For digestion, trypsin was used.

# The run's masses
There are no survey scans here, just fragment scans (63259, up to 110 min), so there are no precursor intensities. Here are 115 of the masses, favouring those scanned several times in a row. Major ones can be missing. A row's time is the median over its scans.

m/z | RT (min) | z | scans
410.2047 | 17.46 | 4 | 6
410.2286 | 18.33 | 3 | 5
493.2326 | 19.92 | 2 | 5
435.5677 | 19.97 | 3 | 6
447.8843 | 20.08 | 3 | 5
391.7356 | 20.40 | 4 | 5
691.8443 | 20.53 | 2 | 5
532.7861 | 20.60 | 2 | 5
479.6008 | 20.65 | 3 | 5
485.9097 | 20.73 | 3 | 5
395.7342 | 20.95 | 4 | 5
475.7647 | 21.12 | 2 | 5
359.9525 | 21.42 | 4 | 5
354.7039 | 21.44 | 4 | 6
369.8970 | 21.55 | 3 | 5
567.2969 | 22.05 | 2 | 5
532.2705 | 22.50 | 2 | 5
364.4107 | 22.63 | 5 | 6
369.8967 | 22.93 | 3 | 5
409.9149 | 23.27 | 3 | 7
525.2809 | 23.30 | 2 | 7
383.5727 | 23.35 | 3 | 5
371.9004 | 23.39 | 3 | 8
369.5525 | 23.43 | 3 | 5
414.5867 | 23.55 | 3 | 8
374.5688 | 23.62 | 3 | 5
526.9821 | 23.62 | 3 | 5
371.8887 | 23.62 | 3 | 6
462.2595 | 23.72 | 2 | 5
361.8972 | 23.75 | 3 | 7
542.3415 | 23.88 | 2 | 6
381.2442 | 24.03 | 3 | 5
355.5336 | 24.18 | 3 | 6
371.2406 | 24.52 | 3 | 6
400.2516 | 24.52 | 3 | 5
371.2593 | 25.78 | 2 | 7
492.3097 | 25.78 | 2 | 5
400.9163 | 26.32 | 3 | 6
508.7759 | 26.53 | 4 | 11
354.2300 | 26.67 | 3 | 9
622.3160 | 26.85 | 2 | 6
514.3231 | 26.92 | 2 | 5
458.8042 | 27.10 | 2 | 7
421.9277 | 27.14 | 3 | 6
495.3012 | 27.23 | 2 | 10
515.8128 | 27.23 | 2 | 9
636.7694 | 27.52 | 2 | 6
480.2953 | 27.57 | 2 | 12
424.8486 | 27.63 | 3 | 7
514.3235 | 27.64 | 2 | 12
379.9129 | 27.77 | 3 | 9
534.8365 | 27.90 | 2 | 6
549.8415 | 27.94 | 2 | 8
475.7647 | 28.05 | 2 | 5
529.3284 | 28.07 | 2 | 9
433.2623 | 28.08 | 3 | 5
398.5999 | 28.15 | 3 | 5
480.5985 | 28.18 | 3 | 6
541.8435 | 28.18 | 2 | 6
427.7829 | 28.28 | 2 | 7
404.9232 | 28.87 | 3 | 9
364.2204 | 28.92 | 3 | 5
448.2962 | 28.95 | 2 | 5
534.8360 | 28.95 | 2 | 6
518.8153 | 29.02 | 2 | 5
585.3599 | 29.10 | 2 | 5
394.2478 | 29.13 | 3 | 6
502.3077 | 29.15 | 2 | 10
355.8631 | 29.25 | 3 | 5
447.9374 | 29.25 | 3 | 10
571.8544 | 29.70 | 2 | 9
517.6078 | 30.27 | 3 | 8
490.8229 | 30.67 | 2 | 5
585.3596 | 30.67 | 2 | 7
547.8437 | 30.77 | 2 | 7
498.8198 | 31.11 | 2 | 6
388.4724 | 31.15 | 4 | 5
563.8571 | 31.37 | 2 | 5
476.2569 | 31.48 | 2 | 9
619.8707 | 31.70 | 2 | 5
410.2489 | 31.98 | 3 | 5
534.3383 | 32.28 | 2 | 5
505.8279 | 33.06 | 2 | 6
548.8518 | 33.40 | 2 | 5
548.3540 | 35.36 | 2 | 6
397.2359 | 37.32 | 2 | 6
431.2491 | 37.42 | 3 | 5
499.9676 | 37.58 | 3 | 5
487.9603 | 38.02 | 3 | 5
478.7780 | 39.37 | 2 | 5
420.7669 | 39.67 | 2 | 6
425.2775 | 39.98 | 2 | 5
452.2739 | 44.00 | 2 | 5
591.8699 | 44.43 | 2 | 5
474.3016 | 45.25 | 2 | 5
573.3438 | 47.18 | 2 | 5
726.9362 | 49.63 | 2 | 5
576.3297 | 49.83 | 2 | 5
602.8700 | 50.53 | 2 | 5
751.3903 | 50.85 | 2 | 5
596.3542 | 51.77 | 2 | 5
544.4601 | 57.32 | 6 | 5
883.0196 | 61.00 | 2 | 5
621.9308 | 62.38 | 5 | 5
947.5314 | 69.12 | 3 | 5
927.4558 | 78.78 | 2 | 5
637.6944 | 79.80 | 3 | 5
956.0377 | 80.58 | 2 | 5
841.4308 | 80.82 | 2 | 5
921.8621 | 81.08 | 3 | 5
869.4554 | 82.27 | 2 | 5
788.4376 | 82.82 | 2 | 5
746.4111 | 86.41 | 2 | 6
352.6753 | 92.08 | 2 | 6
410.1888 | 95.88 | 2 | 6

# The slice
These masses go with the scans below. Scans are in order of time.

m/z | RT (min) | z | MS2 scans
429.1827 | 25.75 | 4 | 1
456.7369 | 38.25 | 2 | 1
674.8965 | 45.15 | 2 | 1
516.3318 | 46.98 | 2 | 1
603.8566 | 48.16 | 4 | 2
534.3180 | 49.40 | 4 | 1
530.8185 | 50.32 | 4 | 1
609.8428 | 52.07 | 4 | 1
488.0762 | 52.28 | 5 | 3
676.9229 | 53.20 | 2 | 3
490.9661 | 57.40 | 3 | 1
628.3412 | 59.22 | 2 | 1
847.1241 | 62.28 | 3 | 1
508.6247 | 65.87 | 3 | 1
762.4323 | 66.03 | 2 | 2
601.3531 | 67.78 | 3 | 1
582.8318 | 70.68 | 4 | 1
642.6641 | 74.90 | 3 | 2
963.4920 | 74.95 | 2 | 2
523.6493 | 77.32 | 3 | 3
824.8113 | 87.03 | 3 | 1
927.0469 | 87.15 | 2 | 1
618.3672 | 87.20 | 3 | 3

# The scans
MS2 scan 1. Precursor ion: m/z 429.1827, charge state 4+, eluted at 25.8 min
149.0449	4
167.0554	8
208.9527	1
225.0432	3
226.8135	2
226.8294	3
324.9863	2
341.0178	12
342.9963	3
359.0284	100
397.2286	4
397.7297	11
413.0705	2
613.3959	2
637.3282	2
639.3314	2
Leading candidate: not identified

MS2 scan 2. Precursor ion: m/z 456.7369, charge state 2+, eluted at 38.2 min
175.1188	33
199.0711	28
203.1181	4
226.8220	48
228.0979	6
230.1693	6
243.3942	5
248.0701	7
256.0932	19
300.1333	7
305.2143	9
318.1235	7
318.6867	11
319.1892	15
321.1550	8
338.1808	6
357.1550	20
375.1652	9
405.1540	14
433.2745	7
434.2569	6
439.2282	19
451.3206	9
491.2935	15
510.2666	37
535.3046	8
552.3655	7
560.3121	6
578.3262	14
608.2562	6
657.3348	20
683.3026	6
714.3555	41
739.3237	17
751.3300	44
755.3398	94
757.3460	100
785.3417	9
Leading candidate: no confident match

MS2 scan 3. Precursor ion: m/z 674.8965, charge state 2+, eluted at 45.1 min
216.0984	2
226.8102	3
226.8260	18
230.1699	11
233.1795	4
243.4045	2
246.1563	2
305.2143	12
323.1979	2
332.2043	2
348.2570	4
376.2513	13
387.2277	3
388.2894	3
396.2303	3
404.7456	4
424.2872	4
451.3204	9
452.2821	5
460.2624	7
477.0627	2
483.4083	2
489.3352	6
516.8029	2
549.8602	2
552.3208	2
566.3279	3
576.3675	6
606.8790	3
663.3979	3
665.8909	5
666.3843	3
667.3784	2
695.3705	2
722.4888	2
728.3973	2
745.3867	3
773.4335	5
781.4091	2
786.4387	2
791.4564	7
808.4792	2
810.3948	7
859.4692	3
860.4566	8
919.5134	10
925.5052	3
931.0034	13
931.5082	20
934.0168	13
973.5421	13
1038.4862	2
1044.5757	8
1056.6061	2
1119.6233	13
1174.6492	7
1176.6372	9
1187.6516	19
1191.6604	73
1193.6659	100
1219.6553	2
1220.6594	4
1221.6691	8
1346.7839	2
Leading candidate: (+304.21)-ALSSQQLAAR
Est. probability: 99%
Ion assignments: y2 (246.1563) | y7 (773.4335) | y8 (860.4566) | y9 (973.5421) | b1 (376.2513) | b2 (489.3352) | b3 (576.3675) | b4 (663.3979) | b5 (791.4564) | b6 (919.5134) | a1 (348.2570) | p-H2O++ (665.8909) | p-NH3++ (666.3843) | intact tag (305.2143)

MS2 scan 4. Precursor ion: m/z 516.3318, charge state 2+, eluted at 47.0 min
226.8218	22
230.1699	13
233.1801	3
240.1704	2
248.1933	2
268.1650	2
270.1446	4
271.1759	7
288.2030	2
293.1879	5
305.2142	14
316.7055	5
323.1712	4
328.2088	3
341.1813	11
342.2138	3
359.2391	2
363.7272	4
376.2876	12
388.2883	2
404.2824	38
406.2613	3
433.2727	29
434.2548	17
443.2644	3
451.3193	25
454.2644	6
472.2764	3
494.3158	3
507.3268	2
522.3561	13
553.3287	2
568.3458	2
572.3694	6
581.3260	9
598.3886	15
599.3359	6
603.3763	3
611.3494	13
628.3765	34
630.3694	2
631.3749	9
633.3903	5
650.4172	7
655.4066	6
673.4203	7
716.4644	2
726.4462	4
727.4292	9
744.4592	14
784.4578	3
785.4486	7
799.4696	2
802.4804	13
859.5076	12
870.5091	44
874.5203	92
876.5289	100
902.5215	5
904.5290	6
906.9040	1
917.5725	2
Leading candidate: (+304.21)-VPATAIR
Est. probability: 55%
Ion assignments: y2 (288.2030) | y3 (359.2391) | y6 (628.3765) | b1 (404.2824) | b3 (572.3694) | b4 (673.4203) | b5 (744.4592) | y2-NH3 (271.1759) | y3-NH3 (342.2138) | y4-NH3 (443.2644) | y6-NH3 (611.3494) | b4-H2O (655.4066) | b5-H2O (726.4462) | a1 (376.2876) | a5 (716.4644) | p-H2O++ (507.3268) | int PAT (270.1446) | int PATA (341.1813) | int PATAI (454.2644) | intact tag (305.2142)
Probable second peptide in the scan: (+304.21)-QPTPGIQAK(+304.21)/3 at m/z 516.65, with y1 (451.3193) | y2 (522.3561) | b3 (631.3749) | y3 (650.4172) | b5 (785.4486) | y6 (917.5725)

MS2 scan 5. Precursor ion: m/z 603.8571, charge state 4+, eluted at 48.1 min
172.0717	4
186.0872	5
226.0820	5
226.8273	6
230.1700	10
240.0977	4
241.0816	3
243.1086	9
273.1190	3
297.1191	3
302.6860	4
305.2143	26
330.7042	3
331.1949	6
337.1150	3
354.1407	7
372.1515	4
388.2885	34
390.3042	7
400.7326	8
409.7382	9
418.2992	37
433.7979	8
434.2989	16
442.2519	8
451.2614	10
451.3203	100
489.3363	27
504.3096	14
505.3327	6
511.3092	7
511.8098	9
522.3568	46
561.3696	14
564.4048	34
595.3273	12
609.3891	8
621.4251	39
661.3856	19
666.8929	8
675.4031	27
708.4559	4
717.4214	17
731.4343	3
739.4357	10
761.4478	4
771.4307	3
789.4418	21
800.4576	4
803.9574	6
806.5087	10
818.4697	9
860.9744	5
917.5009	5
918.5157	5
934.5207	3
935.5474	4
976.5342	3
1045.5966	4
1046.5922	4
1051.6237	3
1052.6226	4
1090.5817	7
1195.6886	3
Leading candidate: (+304.21)-IADGQQK(+304.21)QENQIK(+304.21)
Est. probability: 99%
Ion assignments: y1 (451.3203) | y2 (564.4048) | y4 (806.5087) | y5 (935.5474) | b1 (418.2992) | b2 (489.3363) | b4 (661.3856) | b5 (789.4418) | b6 (917.5009) | b7++ (675.4031) | b8++ (739.4357) | b9++ (803.9574) | b10++ (860.9744) | y1-NH3 (434.2989) | y5-NH3 (918.5157) | y6-H2O (1045.5966) | b5-H2O (771.4307) | b7-NH3++ (666.8929) | a1 (390.3042) | a5 (761.4478) | int GQ (186.0872) | int NQ (243.1086) | int QEN-H2O (354.1407) | int QEN (372.1515) | int QK(+304.21) (561.3696) | int QK(+304.21)QE (818.4697) | intact tag (305.2143) | y6-H2O isotope (1046.5922)

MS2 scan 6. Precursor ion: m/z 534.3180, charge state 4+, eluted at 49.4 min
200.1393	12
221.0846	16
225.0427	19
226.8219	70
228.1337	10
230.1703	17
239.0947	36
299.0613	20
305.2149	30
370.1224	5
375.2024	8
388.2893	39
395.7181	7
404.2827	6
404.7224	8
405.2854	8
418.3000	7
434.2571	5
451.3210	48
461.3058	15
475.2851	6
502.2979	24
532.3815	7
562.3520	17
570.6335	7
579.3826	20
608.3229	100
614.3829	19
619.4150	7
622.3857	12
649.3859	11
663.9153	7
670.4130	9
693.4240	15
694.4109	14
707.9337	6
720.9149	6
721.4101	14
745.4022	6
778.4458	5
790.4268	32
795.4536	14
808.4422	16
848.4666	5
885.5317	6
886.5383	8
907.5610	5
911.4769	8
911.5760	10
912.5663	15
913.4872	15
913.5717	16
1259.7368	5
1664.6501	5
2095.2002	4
Leading candidate: (+304.21)-STDISVK(+304.21)TDQK(+304.21)
Est. probability: 99%
Ion assignments: y1 (451.3210) | y2 (579.3826) | y3 (694.4109) | y4 (795.4536) | y5++ (614.3829) | y6++ (663.9153) | b3 (608.3229) | b4 (721.4101) | b5 (808.4422) | b7++ (670.4130) | b9++ (778.4458) | y2-NH3 (562.3520) | b2-H2O (475.2851) | b5-H2O (790.4268) | int SVK(+304.21) (619.4150) | int K(+304.21)TD (649.3859) | intact tag (305.2149)

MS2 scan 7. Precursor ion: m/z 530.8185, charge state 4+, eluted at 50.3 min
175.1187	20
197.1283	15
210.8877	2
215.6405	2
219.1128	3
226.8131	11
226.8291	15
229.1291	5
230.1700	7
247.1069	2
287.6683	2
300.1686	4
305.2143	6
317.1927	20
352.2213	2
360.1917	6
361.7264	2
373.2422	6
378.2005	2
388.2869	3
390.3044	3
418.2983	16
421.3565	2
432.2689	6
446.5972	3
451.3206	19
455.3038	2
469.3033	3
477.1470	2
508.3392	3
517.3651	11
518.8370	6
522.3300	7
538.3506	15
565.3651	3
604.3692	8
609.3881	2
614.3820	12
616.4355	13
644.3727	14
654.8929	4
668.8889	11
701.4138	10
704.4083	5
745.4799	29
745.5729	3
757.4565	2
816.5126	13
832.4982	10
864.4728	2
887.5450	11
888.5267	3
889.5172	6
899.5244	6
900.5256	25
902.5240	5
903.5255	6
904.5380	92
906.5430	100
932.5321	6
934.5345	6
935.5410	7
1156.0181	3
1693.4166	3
Leading candidate: (+304.21)-EK(+304.21)AVGNEAVYK(+304.21)
Est. probability: 90%
Ion assignments: y1 (451.3206) | y2 (614.3820) | b3++ (469.3033) | b4++ (518.8370) | b6++ (604.3692) | b7++ (668.8889) | b8++ (704.4083) | intact tag (305.2143)
Probable second peptide in the scan: (+304.21)-IVVEAAR/2 at m/z 531.34, with y1 (175.1187) | y3 (317.1927) | b2 (517.3651) | b3 (616.4355) | y6 (644.3727) | b4 (745.4799) | b5 (816.5126)

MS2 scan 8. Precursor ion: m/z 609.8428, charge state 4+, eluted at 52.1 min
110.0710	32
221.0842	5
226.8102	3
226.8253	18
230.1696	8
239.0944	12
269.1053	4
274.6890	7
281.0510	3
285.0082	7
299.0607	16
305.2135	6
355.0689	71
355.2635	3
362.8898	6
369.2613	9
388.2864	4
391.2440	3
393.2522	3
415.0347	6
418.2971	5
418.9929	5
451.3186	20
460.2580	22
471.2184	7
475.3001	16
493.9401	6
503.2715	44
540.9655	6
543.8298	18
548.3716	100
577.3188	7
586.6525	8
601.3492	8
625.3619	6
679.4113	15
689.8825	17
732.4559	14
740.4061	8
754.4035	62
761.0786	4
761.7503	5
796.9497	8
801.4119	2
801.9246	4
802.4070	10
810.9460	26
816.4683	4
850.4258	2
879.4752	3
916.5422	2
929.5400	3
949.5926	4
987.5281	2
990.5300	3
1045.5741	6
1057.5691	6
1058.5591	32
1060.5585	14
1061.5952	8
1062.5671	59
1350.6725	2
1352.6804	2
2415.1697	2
Leading candidate: (+304.21)-K(+304.21)PDHYEEIHMPK(+304.21)
Est. probability: 99%
Ion assignments: y1 (451.3186) | y2 (548.3716) | y2++ (274.6890) | y3 (679.4113) | y4 (816.4683) | y11++ (850.4258) | b1++ (369.2613) | b3 (949.5926) | b3++ (475.3001) | b4++ (543.8298) | b4+++ (362.8898) | b5++ (625.3619) | b6++ (689.8825) | b6+++ (460.2580) | b7++ (754.4035) | b7+++ (503.2715) | b8++ (810.9460) | b8+++ (540.9655) | b9++ (879.4752) | b9+++ (586.6525) | int HM (269.1053) | imm(H) (110.0710) | intact tag (305.2135)

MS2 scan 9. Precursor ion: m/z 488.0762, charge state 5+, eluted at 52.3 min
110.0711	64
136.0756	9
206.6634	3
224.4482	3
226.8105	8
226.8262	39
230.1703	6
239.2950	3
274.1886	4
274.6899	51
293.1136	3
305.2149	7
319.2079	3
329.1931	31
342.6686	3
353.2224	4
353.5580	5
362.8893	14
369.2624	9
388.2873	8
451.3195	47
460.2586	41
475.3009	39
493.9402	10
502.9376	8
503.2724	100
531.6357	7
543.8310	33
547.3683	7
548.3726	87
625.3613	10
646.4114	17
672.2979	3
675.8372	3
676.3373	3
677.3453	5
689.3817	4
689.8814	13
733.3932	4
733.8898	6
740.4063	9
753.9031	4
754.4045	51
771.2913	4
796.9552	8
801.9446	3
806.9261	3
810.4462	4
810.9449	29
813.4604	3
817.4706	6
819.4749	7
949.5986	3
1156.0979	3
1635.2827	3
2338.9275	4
The same neutral mass as scan 8, in a different charge state and at about the same time. Shared peaks include scan 8's b6++, b6+++, b7++, b7+++, b8++, y1, y2 and y2++.
Leading candidate: (+304.21)-K(+304.21)PDHYEEIHMPK(+304.21)
Est. probability: 99%
Ion assignments: y1 (451.3195) | y2 (548.3726) | y2++ (274.6899) | b1++ (369.2624) | b3 (949.5986) | b3++ (475.3009) | b4++ (543.8310) | b4+++ (362.8893) | b5++ (625.3613) | b6++ (689.8814) | b6+++ (460.2586) | b7++ (754.4045) | b7+++ (503.2724) | b8++ (810.9449) | b8-H2O++ (801.9446) | int YE (293.1136) | int PDHYEE (771.2913) | imm(H) (110.0711) | imm(Y) (136.0756) | intact tag (305.2149)

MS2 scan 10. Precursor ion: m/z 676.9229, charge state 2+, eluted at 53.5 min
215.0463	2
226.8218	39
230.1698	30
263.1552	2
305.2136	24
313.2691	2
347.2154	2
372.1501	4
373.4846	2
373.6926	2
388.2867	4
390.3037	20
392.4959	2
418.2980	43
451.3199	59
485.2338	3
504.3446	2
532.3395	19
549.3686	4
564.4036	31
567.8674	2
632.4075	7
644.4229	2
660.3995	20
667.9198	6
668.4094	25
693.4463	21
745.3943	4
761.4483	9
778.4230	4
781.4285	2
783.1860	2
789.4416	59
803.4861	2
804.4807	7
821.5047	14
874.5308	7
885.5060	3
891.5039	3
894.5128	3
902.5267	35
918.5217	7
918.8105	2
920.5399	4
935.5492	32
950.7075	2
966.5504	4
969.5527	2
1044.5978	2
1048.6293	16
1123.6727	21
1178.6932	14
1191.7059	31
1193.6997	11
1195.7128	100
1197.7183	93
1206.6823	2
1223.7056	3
Leading candidate: unassigned

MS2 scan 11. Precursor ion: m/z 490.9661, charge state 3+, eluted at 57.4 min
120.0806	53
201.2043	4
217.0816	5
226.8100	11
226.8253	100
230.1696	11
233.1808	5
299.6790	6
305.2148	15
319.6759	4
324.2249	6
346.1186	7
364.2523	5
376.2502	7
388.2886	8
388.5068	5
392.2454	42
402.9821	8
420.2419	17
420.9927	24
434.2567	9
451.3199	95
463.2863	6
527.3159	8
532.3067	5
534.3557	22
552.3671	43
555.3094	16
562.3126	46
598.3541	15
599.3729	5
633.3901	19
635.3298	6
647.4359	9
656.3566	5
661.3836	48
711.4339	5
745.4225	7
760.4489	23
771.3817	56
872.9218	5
Leading candidate: (+304.21)-EAGVVLM(+15.99)K(+304.21)
Est. probability: 99%
Ion assignments: y1 (451.3199) | y2 (598.3541) | y2++ (299.6790) | y3 (711.4339) | b1 (434.2567) | b3 (562.3126) | b4 (661.3836) | b5 (760.4489) | y2-CH4SO (534.3557) | y3-CH4SO (647.4359) | a4 (633.3901) | intact tag (305.2148)

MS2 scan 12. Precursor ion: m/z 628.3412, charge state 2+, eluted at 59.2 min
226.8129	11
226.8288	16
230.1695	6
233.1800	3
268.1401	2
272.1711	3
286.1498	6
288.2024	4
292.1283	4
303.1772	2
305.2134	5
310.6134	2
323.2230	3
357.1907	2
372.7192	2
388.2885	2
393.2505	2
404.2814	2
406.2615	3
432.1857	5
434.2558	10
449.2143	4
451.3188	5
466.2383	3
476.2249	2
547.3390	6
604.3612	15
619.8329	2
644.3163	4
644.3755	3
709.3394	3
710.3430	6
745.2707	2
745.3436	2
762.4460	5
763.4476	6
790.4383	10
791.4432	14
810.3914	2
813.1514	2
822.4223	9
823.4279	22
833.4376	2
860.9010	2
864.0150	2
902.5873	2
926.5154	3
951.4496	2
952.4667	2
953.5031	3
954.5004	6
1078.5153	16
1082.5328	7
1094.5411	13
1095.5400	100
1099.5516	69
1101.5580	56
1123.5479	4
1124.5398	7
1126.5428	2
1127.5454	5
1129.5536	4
Leading candidate: (+304.21)-ELGWYQR
Est. probability: 90%
Ion assignments: y2 (303.1772) | y3 (466.2383) | y5 (709.3394) | y6 (822.4223) | b1 (434.2558) | b2 (547.3390) | b3 (604.3612) | b4 (790.4383) | b5 (953.5031) | y2-NH3 (286.1498) | y3-NH3 (449.2143) | a1 (406.2615) | a4 (762.4460) | intact tag (305.2134)

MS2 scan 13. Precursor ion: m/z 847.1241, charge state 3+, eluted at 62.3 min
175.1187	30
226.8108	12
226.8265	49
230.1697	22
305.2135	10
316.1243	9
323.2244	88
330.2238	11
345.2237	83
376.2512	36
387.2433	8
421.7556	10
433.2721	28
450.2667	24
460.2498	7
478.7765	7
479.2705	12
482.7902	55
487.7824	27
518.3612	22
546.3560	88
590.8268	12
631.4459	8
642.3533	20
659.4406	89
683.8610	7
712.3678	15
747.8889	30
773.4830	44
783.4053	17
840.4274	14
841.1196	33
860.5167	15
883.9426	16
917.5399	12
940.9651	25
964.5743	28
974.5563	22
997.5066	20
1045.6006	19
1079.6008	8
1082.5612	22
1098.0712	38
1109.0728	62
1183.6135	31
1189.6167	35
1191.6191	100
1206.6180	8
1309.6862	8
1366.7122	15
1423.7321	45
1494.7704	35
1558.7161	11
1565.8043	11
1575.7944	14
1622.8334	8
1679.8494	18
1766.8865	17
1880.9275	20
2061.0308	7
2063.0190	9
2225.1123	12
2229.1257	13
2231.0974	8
Leading candidate: unassigned

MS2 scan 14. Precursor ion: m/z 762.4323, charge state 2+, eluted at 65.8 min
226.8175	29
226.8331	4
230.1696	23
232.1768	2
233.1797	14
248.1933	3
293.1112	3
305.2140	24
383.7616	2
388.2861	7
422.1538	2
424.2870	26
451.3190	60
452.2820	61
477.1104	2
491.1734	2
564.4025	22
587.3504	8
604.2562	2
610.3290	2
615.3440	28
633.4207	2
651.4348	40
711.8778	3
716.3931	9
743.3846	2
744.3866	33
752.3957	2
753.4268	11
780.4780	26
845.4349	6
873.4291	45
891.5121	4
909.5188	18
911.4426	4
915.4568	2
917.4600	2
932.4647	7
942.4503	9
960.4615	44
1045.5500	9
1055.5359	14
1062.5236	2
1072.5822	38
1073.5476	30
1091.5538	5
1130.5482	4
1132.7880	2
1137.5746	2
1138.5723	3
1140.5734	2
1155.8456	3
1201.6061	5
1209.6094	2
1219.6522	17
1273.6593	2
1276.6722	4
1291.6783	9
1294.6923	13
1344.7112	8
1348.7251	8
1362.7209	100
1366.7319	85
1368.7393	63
Leading candidate: (+304.21)-FYEESLK(+304.21)
Est. probability: 99%
Ion assignments: y1 (451.3190) | y2 (564.4025) | y3 (651.4348) | y4 (780.4780) | y5 (909.5188) | y6 (1072.5822) | b1 (452.2820) | b2 (615.3440) | b3 (744.3866) | b4 (873.4291) | b5 (960.4615) | b6 (1073.5476) | y3-H2O (633.4207) | y5-H2O (891.5121) | b5-H2O (942.4503) | b6-H2O (1055.5359) | a1 (424.2870) | a2 (587.3504) | a3 (716.3931) | a4 (845.4349) | a5 (932.4647) | a6 (1045.5500) | p-H2O++ (753.4268) | int YE (293.1112) | int YEE (422.1538) | intact tag (305.2140)

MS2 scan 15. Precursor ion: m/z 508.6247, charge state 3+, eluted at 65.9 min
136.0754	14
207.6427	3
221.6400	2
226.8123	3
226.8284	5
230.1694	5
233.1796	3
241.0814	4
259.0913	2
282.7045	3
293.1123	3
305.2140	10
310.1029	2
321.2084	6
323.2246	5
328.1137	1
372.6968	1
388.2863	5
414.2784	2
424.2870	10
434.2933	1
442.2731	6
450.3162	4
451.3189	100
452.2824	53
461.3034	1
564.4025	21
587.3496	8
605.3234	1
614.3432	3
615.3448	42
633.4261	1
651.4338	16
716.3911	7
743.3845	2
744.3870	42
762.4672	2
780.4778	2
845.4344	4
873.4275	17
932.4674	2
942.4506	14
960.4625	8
The same neutral mass as scan 14, in a different charge state and at about the same time. Shared peaks include that scan's b2, b3, b4, b5, y1, y2, y3 and y4.
Leading candidate: (+304.21)-FYEESLK(+304.21)
Est. probability: 99%
Ion assignments: y1 (451.3189) | y2 (564.4025) | y2++ (282.7045) | y3 (651.4338) | y4 (780.4778) | b1 (452.2824) | b2 (615.3448) | b3 (744.3870) | b4 (873.4275) | b5 (960.4625) | y1-NH3 (434.2933) | y3-H2O (633.4261) | y4-H2O (762.4672) | b5-H2O (942.4506) | a1 (424.2870) | a2 (587.3496) | a3 (716.3911) | a4 (845.4344) | a5 (932.4674) | int EE-H2O (241.0814) | int EE (259.0913) | int YE (293.1123) | imm(Y) (136.0754) | intact tag (305.2140)

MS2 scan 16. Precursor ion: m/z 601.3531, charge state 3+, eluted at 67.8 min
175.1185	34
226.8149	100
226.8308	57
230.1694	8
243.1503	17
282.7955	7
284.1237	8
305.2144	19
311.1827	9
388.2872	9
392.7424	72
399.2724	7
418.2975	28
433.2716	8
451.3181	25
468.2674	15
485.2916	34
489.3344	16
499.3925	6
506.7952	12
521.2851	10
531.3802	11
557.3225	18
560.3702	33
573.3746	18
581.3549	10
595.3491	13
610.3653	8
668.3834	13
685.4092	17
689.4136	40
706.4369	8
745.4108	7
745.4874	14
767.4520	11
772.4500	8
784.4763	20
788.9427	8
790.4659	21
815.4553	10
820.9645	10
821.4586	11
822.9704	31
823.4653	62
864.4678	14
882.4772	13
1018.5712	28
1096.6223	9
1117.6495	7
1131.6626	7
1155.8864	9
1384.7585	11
Leading candidate: (+304.21)-LAAETIDVSLPGRR
Est. probability: 99%
Ion assignments: y1 (175.1185) | y4 (485.2916) | y4++ (243.1503) | y6 (685.4092) | y7 (784.4763) | y7++ (392.7424) | y9++ (506.7952) | y10++ (557.3225) | y13 (1384.7585) | b1 (418.2975) | b2 (489.3344) | b3 (560.3702) | b4 (689.4136) | b5 (790.4659) | b7 (1018.5712) | b8 (1117.6495) | y4-NH3 (468.2674) | y5-NH3 (581.3549) | y6-NH3 (668.3834) | y7-NH3 (767.4520) | y8-NH3 (882.4772) | b5-H2O (772.4500) | p-H2O+++ (595.3491) | int PGR (311.1827) | intact tag (305.2144)

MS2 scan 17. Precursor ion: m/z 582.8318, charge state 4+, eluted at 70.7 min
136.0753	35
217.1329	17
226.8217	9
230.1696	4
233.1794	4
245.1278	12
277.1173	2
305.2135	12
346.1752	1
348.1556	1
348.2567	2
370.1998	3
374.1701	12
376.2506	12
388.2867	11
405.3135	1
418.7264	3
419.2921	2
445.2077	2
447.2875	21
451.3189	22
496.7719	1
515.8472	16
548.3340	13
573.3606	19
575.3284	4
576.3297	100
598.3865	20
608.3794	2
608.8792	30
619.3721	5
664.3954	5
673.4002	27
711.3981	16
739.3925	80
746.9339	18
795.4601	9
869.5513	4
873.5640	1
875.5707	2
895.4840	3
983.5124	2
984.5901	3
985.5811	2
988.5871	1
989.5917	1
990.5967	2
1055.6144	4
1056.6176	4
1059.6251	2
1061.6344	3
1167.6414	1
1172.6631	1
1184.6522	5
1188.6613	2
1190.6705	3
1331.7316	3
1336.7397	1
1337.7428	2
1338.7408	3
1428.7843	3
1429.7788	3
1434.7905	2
Leading candidate: (+304.21)-AAEYPFEADK(+304.21)FK(+304.21)
Est. probability: 99%
Ion assignments: y1 (451.3189) | y2 (598.3865) | y3++ (515.8472) | y4++ (573.3606) | y5++ (608.8792) | y6++ (673.4002) | y7++ (746.9339) | y8++ (795.4601) | b1 (376.2506) | b2 (447.2875) | b3 (576.3297) | b4 (739.3925) | b6 (983.5124) | y6-H2O++ (664.3954) | a1 (348.2567) | a2 (419.2921) | a3 (548.3340) | a4 (711.3981) | int PF-CO (217.1329) | int PF (245.1278) | int FE (277.1173) | int FEA (348.1556) | int PFE (374.1701) | int PFEA (445.2077) | int ADK(+304.21) (619.3721) | imm(Y) (136.0753) | intact tag (305.2135)

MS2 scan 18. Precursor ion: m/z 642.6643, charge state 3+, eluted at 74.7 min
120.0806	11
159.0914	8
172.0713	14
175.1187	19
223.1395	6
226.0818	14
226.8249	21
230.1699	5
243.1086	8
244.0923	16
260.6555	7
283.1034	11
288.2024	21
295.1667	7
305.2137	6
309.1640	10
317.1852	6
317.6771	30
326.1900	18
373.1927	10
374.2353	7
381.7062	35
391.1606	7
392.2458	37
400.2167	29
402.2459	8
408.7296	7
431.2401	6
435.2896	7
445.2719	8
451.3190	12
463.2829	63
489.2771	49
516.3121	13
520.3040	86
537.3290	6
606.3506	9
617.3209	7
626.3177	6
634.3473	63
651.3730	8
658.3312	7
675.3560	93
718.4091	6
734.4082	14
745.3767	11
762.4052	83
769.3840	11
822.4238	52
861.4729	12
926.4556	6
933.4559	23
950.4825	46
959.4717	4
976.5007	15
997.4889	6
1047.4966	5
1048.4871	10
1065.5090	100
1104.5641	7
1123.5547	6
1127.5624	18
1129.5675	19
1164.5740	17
Leading candidate: (+304.21)-SAGNQVDQFWSNIR
Est. probability: 99%
Ion assignments: y1 (175.1187) | y2 (288.2024) | y3 (402.2459) | y4 (489.2771) | y5 (675.3560) | y6 (822.4238) | y7 (950.4825) | y8 (1065.5090) | y9 (1164.5740) | b1 (392.2458) | b2 (463.2829) | b3 (520.3040) | b4 (634.3473) | b5 (762.4052) | b6 (861.4729) | b7 (976.5007) | b8 (1104.5641) | y5-NH3 (658.3312) | y7-NH3 (933.4559) | y8-H2O (1047.4966) | y8-NH3 (1048.4871) | b2-H2O (445.2719) | b4-NH3 (617.3209) | b5-NH3 (745.3767) | b7-NH3 (959.4717) | a2 (435.2896) | a4 (606.3506) | a5 (734.4082) | int GN (172.0713) | int NQ (243.1086) | int DQ (244.0923) | int DQF (391.1606) | imm(F) (120.0806) | imm(W) (159.0914) | intact tag (305.2137)

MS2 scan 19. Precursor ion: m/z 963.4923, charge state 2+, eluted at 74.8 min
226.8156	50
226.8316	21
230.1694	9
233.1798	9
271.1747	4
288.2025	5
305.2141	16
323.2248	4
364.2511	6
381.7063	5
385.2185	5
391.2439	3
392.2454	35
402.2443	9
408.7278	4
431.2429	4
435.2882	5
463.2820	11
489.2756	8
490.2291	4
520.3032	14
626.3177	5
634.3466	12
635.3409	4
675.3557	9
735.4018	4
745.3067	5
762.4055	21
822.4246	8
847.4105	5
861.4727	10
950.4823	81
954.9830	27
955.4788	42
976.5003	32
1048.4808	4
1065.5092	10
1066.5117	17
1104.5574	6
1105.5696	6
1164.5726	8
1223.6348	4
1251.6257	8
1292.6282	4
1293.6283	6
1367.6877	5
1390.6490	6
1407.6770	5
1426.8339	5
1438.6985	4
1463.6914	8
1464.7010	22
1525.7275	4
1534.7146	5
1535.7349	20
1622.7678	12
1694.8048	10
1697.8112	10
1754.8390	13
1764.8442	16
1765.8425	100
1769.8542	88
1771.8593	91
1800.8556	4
The same neutral mass as scan 18, at another charge and at about the same time. The peaks in common include that scan's y2, y3, y4, y5, y6, y7, y8 and y9.
Leading candidate: (+304.21)-SAGNQVDQFWSNIR
Est. probability: 99%
Ion assignments: y2 (288.2025) | y3 (402.2443) | y4 (489.2756) | y5 (675.3557) | y6 (822.4246) | y7 (950.4823) | y8 (1065.5092) | y9 (1164.5726) | y10 (1292.6282) | y12 (1463.6914) | b1 (392.2454) | b2 (463.2820) | b3 (520.3032) | b4 (634.3466) | b5 (762.4055) | b6 (861.4727) | b7 (976.5003) | b8 (1104.5574) | b9 (1251.6257) | y2-NH3 (271.1747) | y3-NH3 (385.2185) | y8-NH3 (1048.4808) | a1 (364.2511) | a2 (435.2882) | a9 (1223.6348) | p-NH3++ (954.9830) | int VDQF (490.2291) | intact tag (305.2141) | p-NH3++ isotope (955.4788) | b8 isotope (1105.5696)

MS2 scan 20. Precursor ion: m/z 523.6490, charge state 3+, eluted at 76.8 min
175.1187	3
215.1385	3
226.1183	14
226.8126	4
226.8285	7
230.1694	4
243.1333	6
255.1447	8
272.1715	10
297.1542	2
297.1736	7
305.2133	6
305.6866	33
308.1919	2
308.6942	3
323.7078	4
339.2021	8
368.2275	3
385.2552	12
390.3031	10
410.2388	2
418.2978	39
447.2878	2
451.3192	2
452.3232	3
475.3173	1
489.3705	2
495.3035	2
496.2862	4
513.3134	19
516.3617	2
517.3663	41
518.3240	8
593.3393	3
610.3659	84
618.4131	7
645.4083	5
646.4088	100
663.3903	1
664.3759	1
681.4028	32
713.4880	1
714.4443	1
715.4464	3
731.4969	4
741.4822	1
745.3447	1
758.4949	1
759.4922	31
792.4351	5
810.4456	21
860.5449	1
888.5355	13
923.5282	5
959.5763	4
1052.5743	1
Leading candidate: (+304.21)-IVELEAPQLPR
Est. probability: 99%
Ion assignments: y1 (175.1187) | y2 (272.1715) | y3 (385.2552) | y4 (513.3134) | y5 (610.3659) | y5++ (305.6866) | y6 (681.4028) | y7 (810.4456) | y8 (923.5282) | y9 (1052.5743) | b1 (418.2978) | b2 (517.3663) | b3 (646.4088) | b4 (759.4922) | b5 (888.5355) | b6 (959.5763) | y2-NH3 (255.1447) | y3-NH3 (368.2275) | y4-H2O (495.3035) | y4-NH3 (496.2862) | y5-NH3 (593.3393) | y5-NH3++ (297.1736) | y6-NH3 (664.3759) | y7-H2O (792.4351) | b4-H2O (741.4822) | a1 (390.3031) | a2 (489.3705) | a3 (618.4131) | a4 (731.4969) | a5 (860.5449) | int EL-CO (215.1385) | int PQ (226.1183) | int EL (243.1333) | int APQ (297.1542) | int PQL (339.2021) | int APQL (410.2388) | intact tag (305.2133)

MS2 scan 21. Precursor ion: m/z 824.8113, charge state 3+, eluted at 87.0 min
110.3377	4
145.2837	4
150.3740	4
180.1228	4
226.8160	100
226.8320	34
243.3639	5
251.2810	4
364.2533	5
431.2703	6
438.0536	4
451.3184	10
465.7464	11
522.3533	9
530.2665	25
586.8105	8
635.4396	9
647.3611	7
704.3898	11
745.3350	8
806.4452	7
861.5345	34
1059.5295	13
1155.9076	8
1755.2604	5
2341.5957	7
Leading candidate: (+304.21)-GSPTGPEEILINVPELAK(+304.21)
Est. probability: 90%
Ion assignments: y1 (451.3184) | y2 (522.3533) | y3 (635.4396) | y5 (861.5345) | y5++ (431.2703) | b4 (647.3611) | b5 (704.3898) | b8 (1059.5295)

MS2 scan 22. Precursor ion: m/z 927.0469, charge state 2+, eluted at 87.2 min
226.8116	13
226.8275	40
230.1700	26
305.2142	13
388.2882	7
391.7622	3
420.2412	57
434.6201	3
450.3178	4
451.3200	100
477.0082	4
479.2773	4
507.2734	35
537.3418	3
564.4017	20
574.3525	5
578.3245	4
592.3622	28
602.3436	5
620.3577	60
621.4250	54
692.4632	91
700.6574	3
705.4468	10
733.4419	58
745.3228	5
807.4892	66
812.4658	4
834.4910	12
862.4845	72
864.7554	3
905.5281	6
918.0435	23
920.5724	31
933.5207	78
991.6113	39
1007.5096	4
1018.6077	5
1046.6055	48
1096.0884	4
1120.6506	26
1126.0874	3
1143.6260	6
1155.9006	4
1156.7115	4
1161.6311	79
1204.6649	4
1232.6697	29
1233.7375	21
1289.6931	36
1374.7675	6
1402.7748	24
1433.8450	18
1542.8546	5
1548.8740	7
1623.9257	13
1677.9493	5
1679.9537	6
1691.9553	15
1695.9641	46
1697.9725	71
Leading candidate: (+304.21)-DSILEAIDAGIK(+304.21)
Est. probability: 99%
Ion assignments: y1 (451.3200) | y2 (564.4017) | y3 (621.4250) | y4 (692.4632) | y5 (807.4892) | y6 (920.5724) | y7 (991.6113) | y8 (1120.6506) | y9 (1233.7375) | y11 (1433.8450) | b1 (420.2412) | b2 (507.2734) | b3 (620.3577) | b4 (733.4419) | b5 (862.4845) | b6 (933.5207) | b7 (1046.6055) | b8 (1161.6311) | b9 (1232.6697) | b10 (1289.6931) | b11 (1402.7748) | b3-H2O (602.3436) | b8-H2O (1143.6260) | a2 (479.2773) | a3 (592.3622) | a4 (705.4468) | a5 (834.4910) | a6 (905.5281) | a7 (1018.6077) | p-H2O++ (918.0435) | intact tag (305.2142)

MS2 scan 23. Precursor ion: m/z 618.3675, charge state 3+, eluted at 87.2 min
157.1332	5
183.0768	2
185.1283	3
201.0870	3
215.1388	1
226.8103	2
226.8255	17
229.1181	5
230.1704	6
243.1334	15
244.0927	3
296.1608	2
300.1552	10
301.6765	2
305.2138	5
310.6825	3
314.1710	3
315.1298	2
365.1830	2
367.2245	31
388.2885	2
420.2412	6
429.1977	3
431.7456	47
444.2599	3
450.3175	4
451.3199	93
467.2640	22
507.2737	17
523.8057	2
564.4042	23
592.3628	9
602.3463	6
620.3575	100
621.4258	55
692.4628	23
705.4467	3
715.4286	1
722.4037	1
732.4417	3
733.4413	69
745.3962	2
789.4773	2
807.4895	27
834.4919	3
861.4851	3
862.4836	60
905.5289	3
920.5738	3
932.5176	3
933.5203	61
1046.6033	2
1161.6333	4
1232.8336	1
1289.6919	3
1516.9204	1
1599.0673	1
Same neutral mass as scan 22, in a different charge state and at about the same time. Shared peaks include that scan's b8, b10, y1, y2, y3, y4, y5 and y6.
Leading candidate: (+304.21)-DSILEAIDAGIK(+304.21)
Est. probability: 99%
Ion assignments: y1 (451.3199) | y2 (564.4042) | y3 (621.4258) | y4 (692.4628) | y5 (807.4895) | y6 (920.5738) | b1 (420.2412) | b2 (507.2737) | b3 (620.3575) | b4 (733.4413) | b5 (862.4836) | b6 (933.5203) | b7 (1046.6033) | b8 (1161.6333) | b10 (1289.6919) | y5-H2O (789.4773) | b3-H2O (602.3463) | b4-H2O (715.4286) | a3 (592.3628) | a4 (705.4467) | a5 (834.4919) | a6 (905.5289) | int AI-CO (157.1332) | int EA-H2O (183.0768) | int AI (185.1283) | int EA (201.0870) | int LE-CO (215.1388) | int ID (229.1181) | int LE (243.1334) | int DAG (244.0927) | int LEA-H2O (296.1608) | int AID (300.1552) | int LEA (314.1710) | int EAID (429.1977) | intact tag (305.2138)

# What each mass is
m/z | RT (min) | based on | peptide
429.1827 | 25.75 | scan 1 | no label
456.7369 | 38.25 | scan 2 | no label
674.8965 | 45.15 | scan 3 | (+304.21)-ALSSQQLAAR
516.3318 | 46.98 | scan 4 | (+304.21)-VPATAIR (uncertain)
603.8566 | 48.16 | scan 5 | (+304.21)-IADGQQK(+304.21)QENQIK(+304.21)
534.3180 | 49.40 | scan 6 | (+304.21)-STDISVK(+304.21)TDQK(+304.21)
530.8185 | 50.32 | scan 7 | (+304.21)-EK(+304.21)AVGNEAVYK(+304.21)
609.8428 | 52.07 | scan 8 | (+304.21)-K(+304.21)PDHYEEIHMPK(+304.21)
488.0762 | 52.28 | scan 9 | (+304.21)-K(+304.21)PDHYEEIHMPK(+304.21)
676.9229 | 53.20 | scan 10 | no label
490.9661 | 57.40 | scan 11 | (+304.21)-EAGVVLM(+15.99)K(+304.21)
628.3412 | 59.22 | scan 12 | (+304.21)-ELGWYQR
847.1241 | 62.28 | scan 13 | no label
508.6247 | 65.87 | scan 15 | (+304.21)-FYEESLK(+304.21)
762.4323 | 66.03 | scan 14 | (+304.21)-FYEESLK(+304.21)
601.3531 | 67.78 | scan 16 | (+304.21)-LAAETIDVSLPGRR
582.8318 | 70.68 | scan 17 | (+304.21)-AAEYPFEADK(+304.21)FK(+304.21)
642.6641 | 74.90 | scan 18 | (+304.21)-SAGNQVDQFWSNIR
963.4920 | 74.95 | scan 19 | (+304.21)-SAGNQVDQFWSNIR
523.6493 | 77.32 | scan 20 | (+304.21)-IVELEAPQLPR
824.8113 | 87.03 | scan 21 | (+304.21)-GSPTGPEEILINVPELAK(+304.21)
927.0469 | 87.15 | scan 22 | (+304.21)-DSILEAIDAGIK(+304.21)
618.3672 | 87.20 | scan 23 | (+304.21)-DSILEAIDAGIK(+304.21)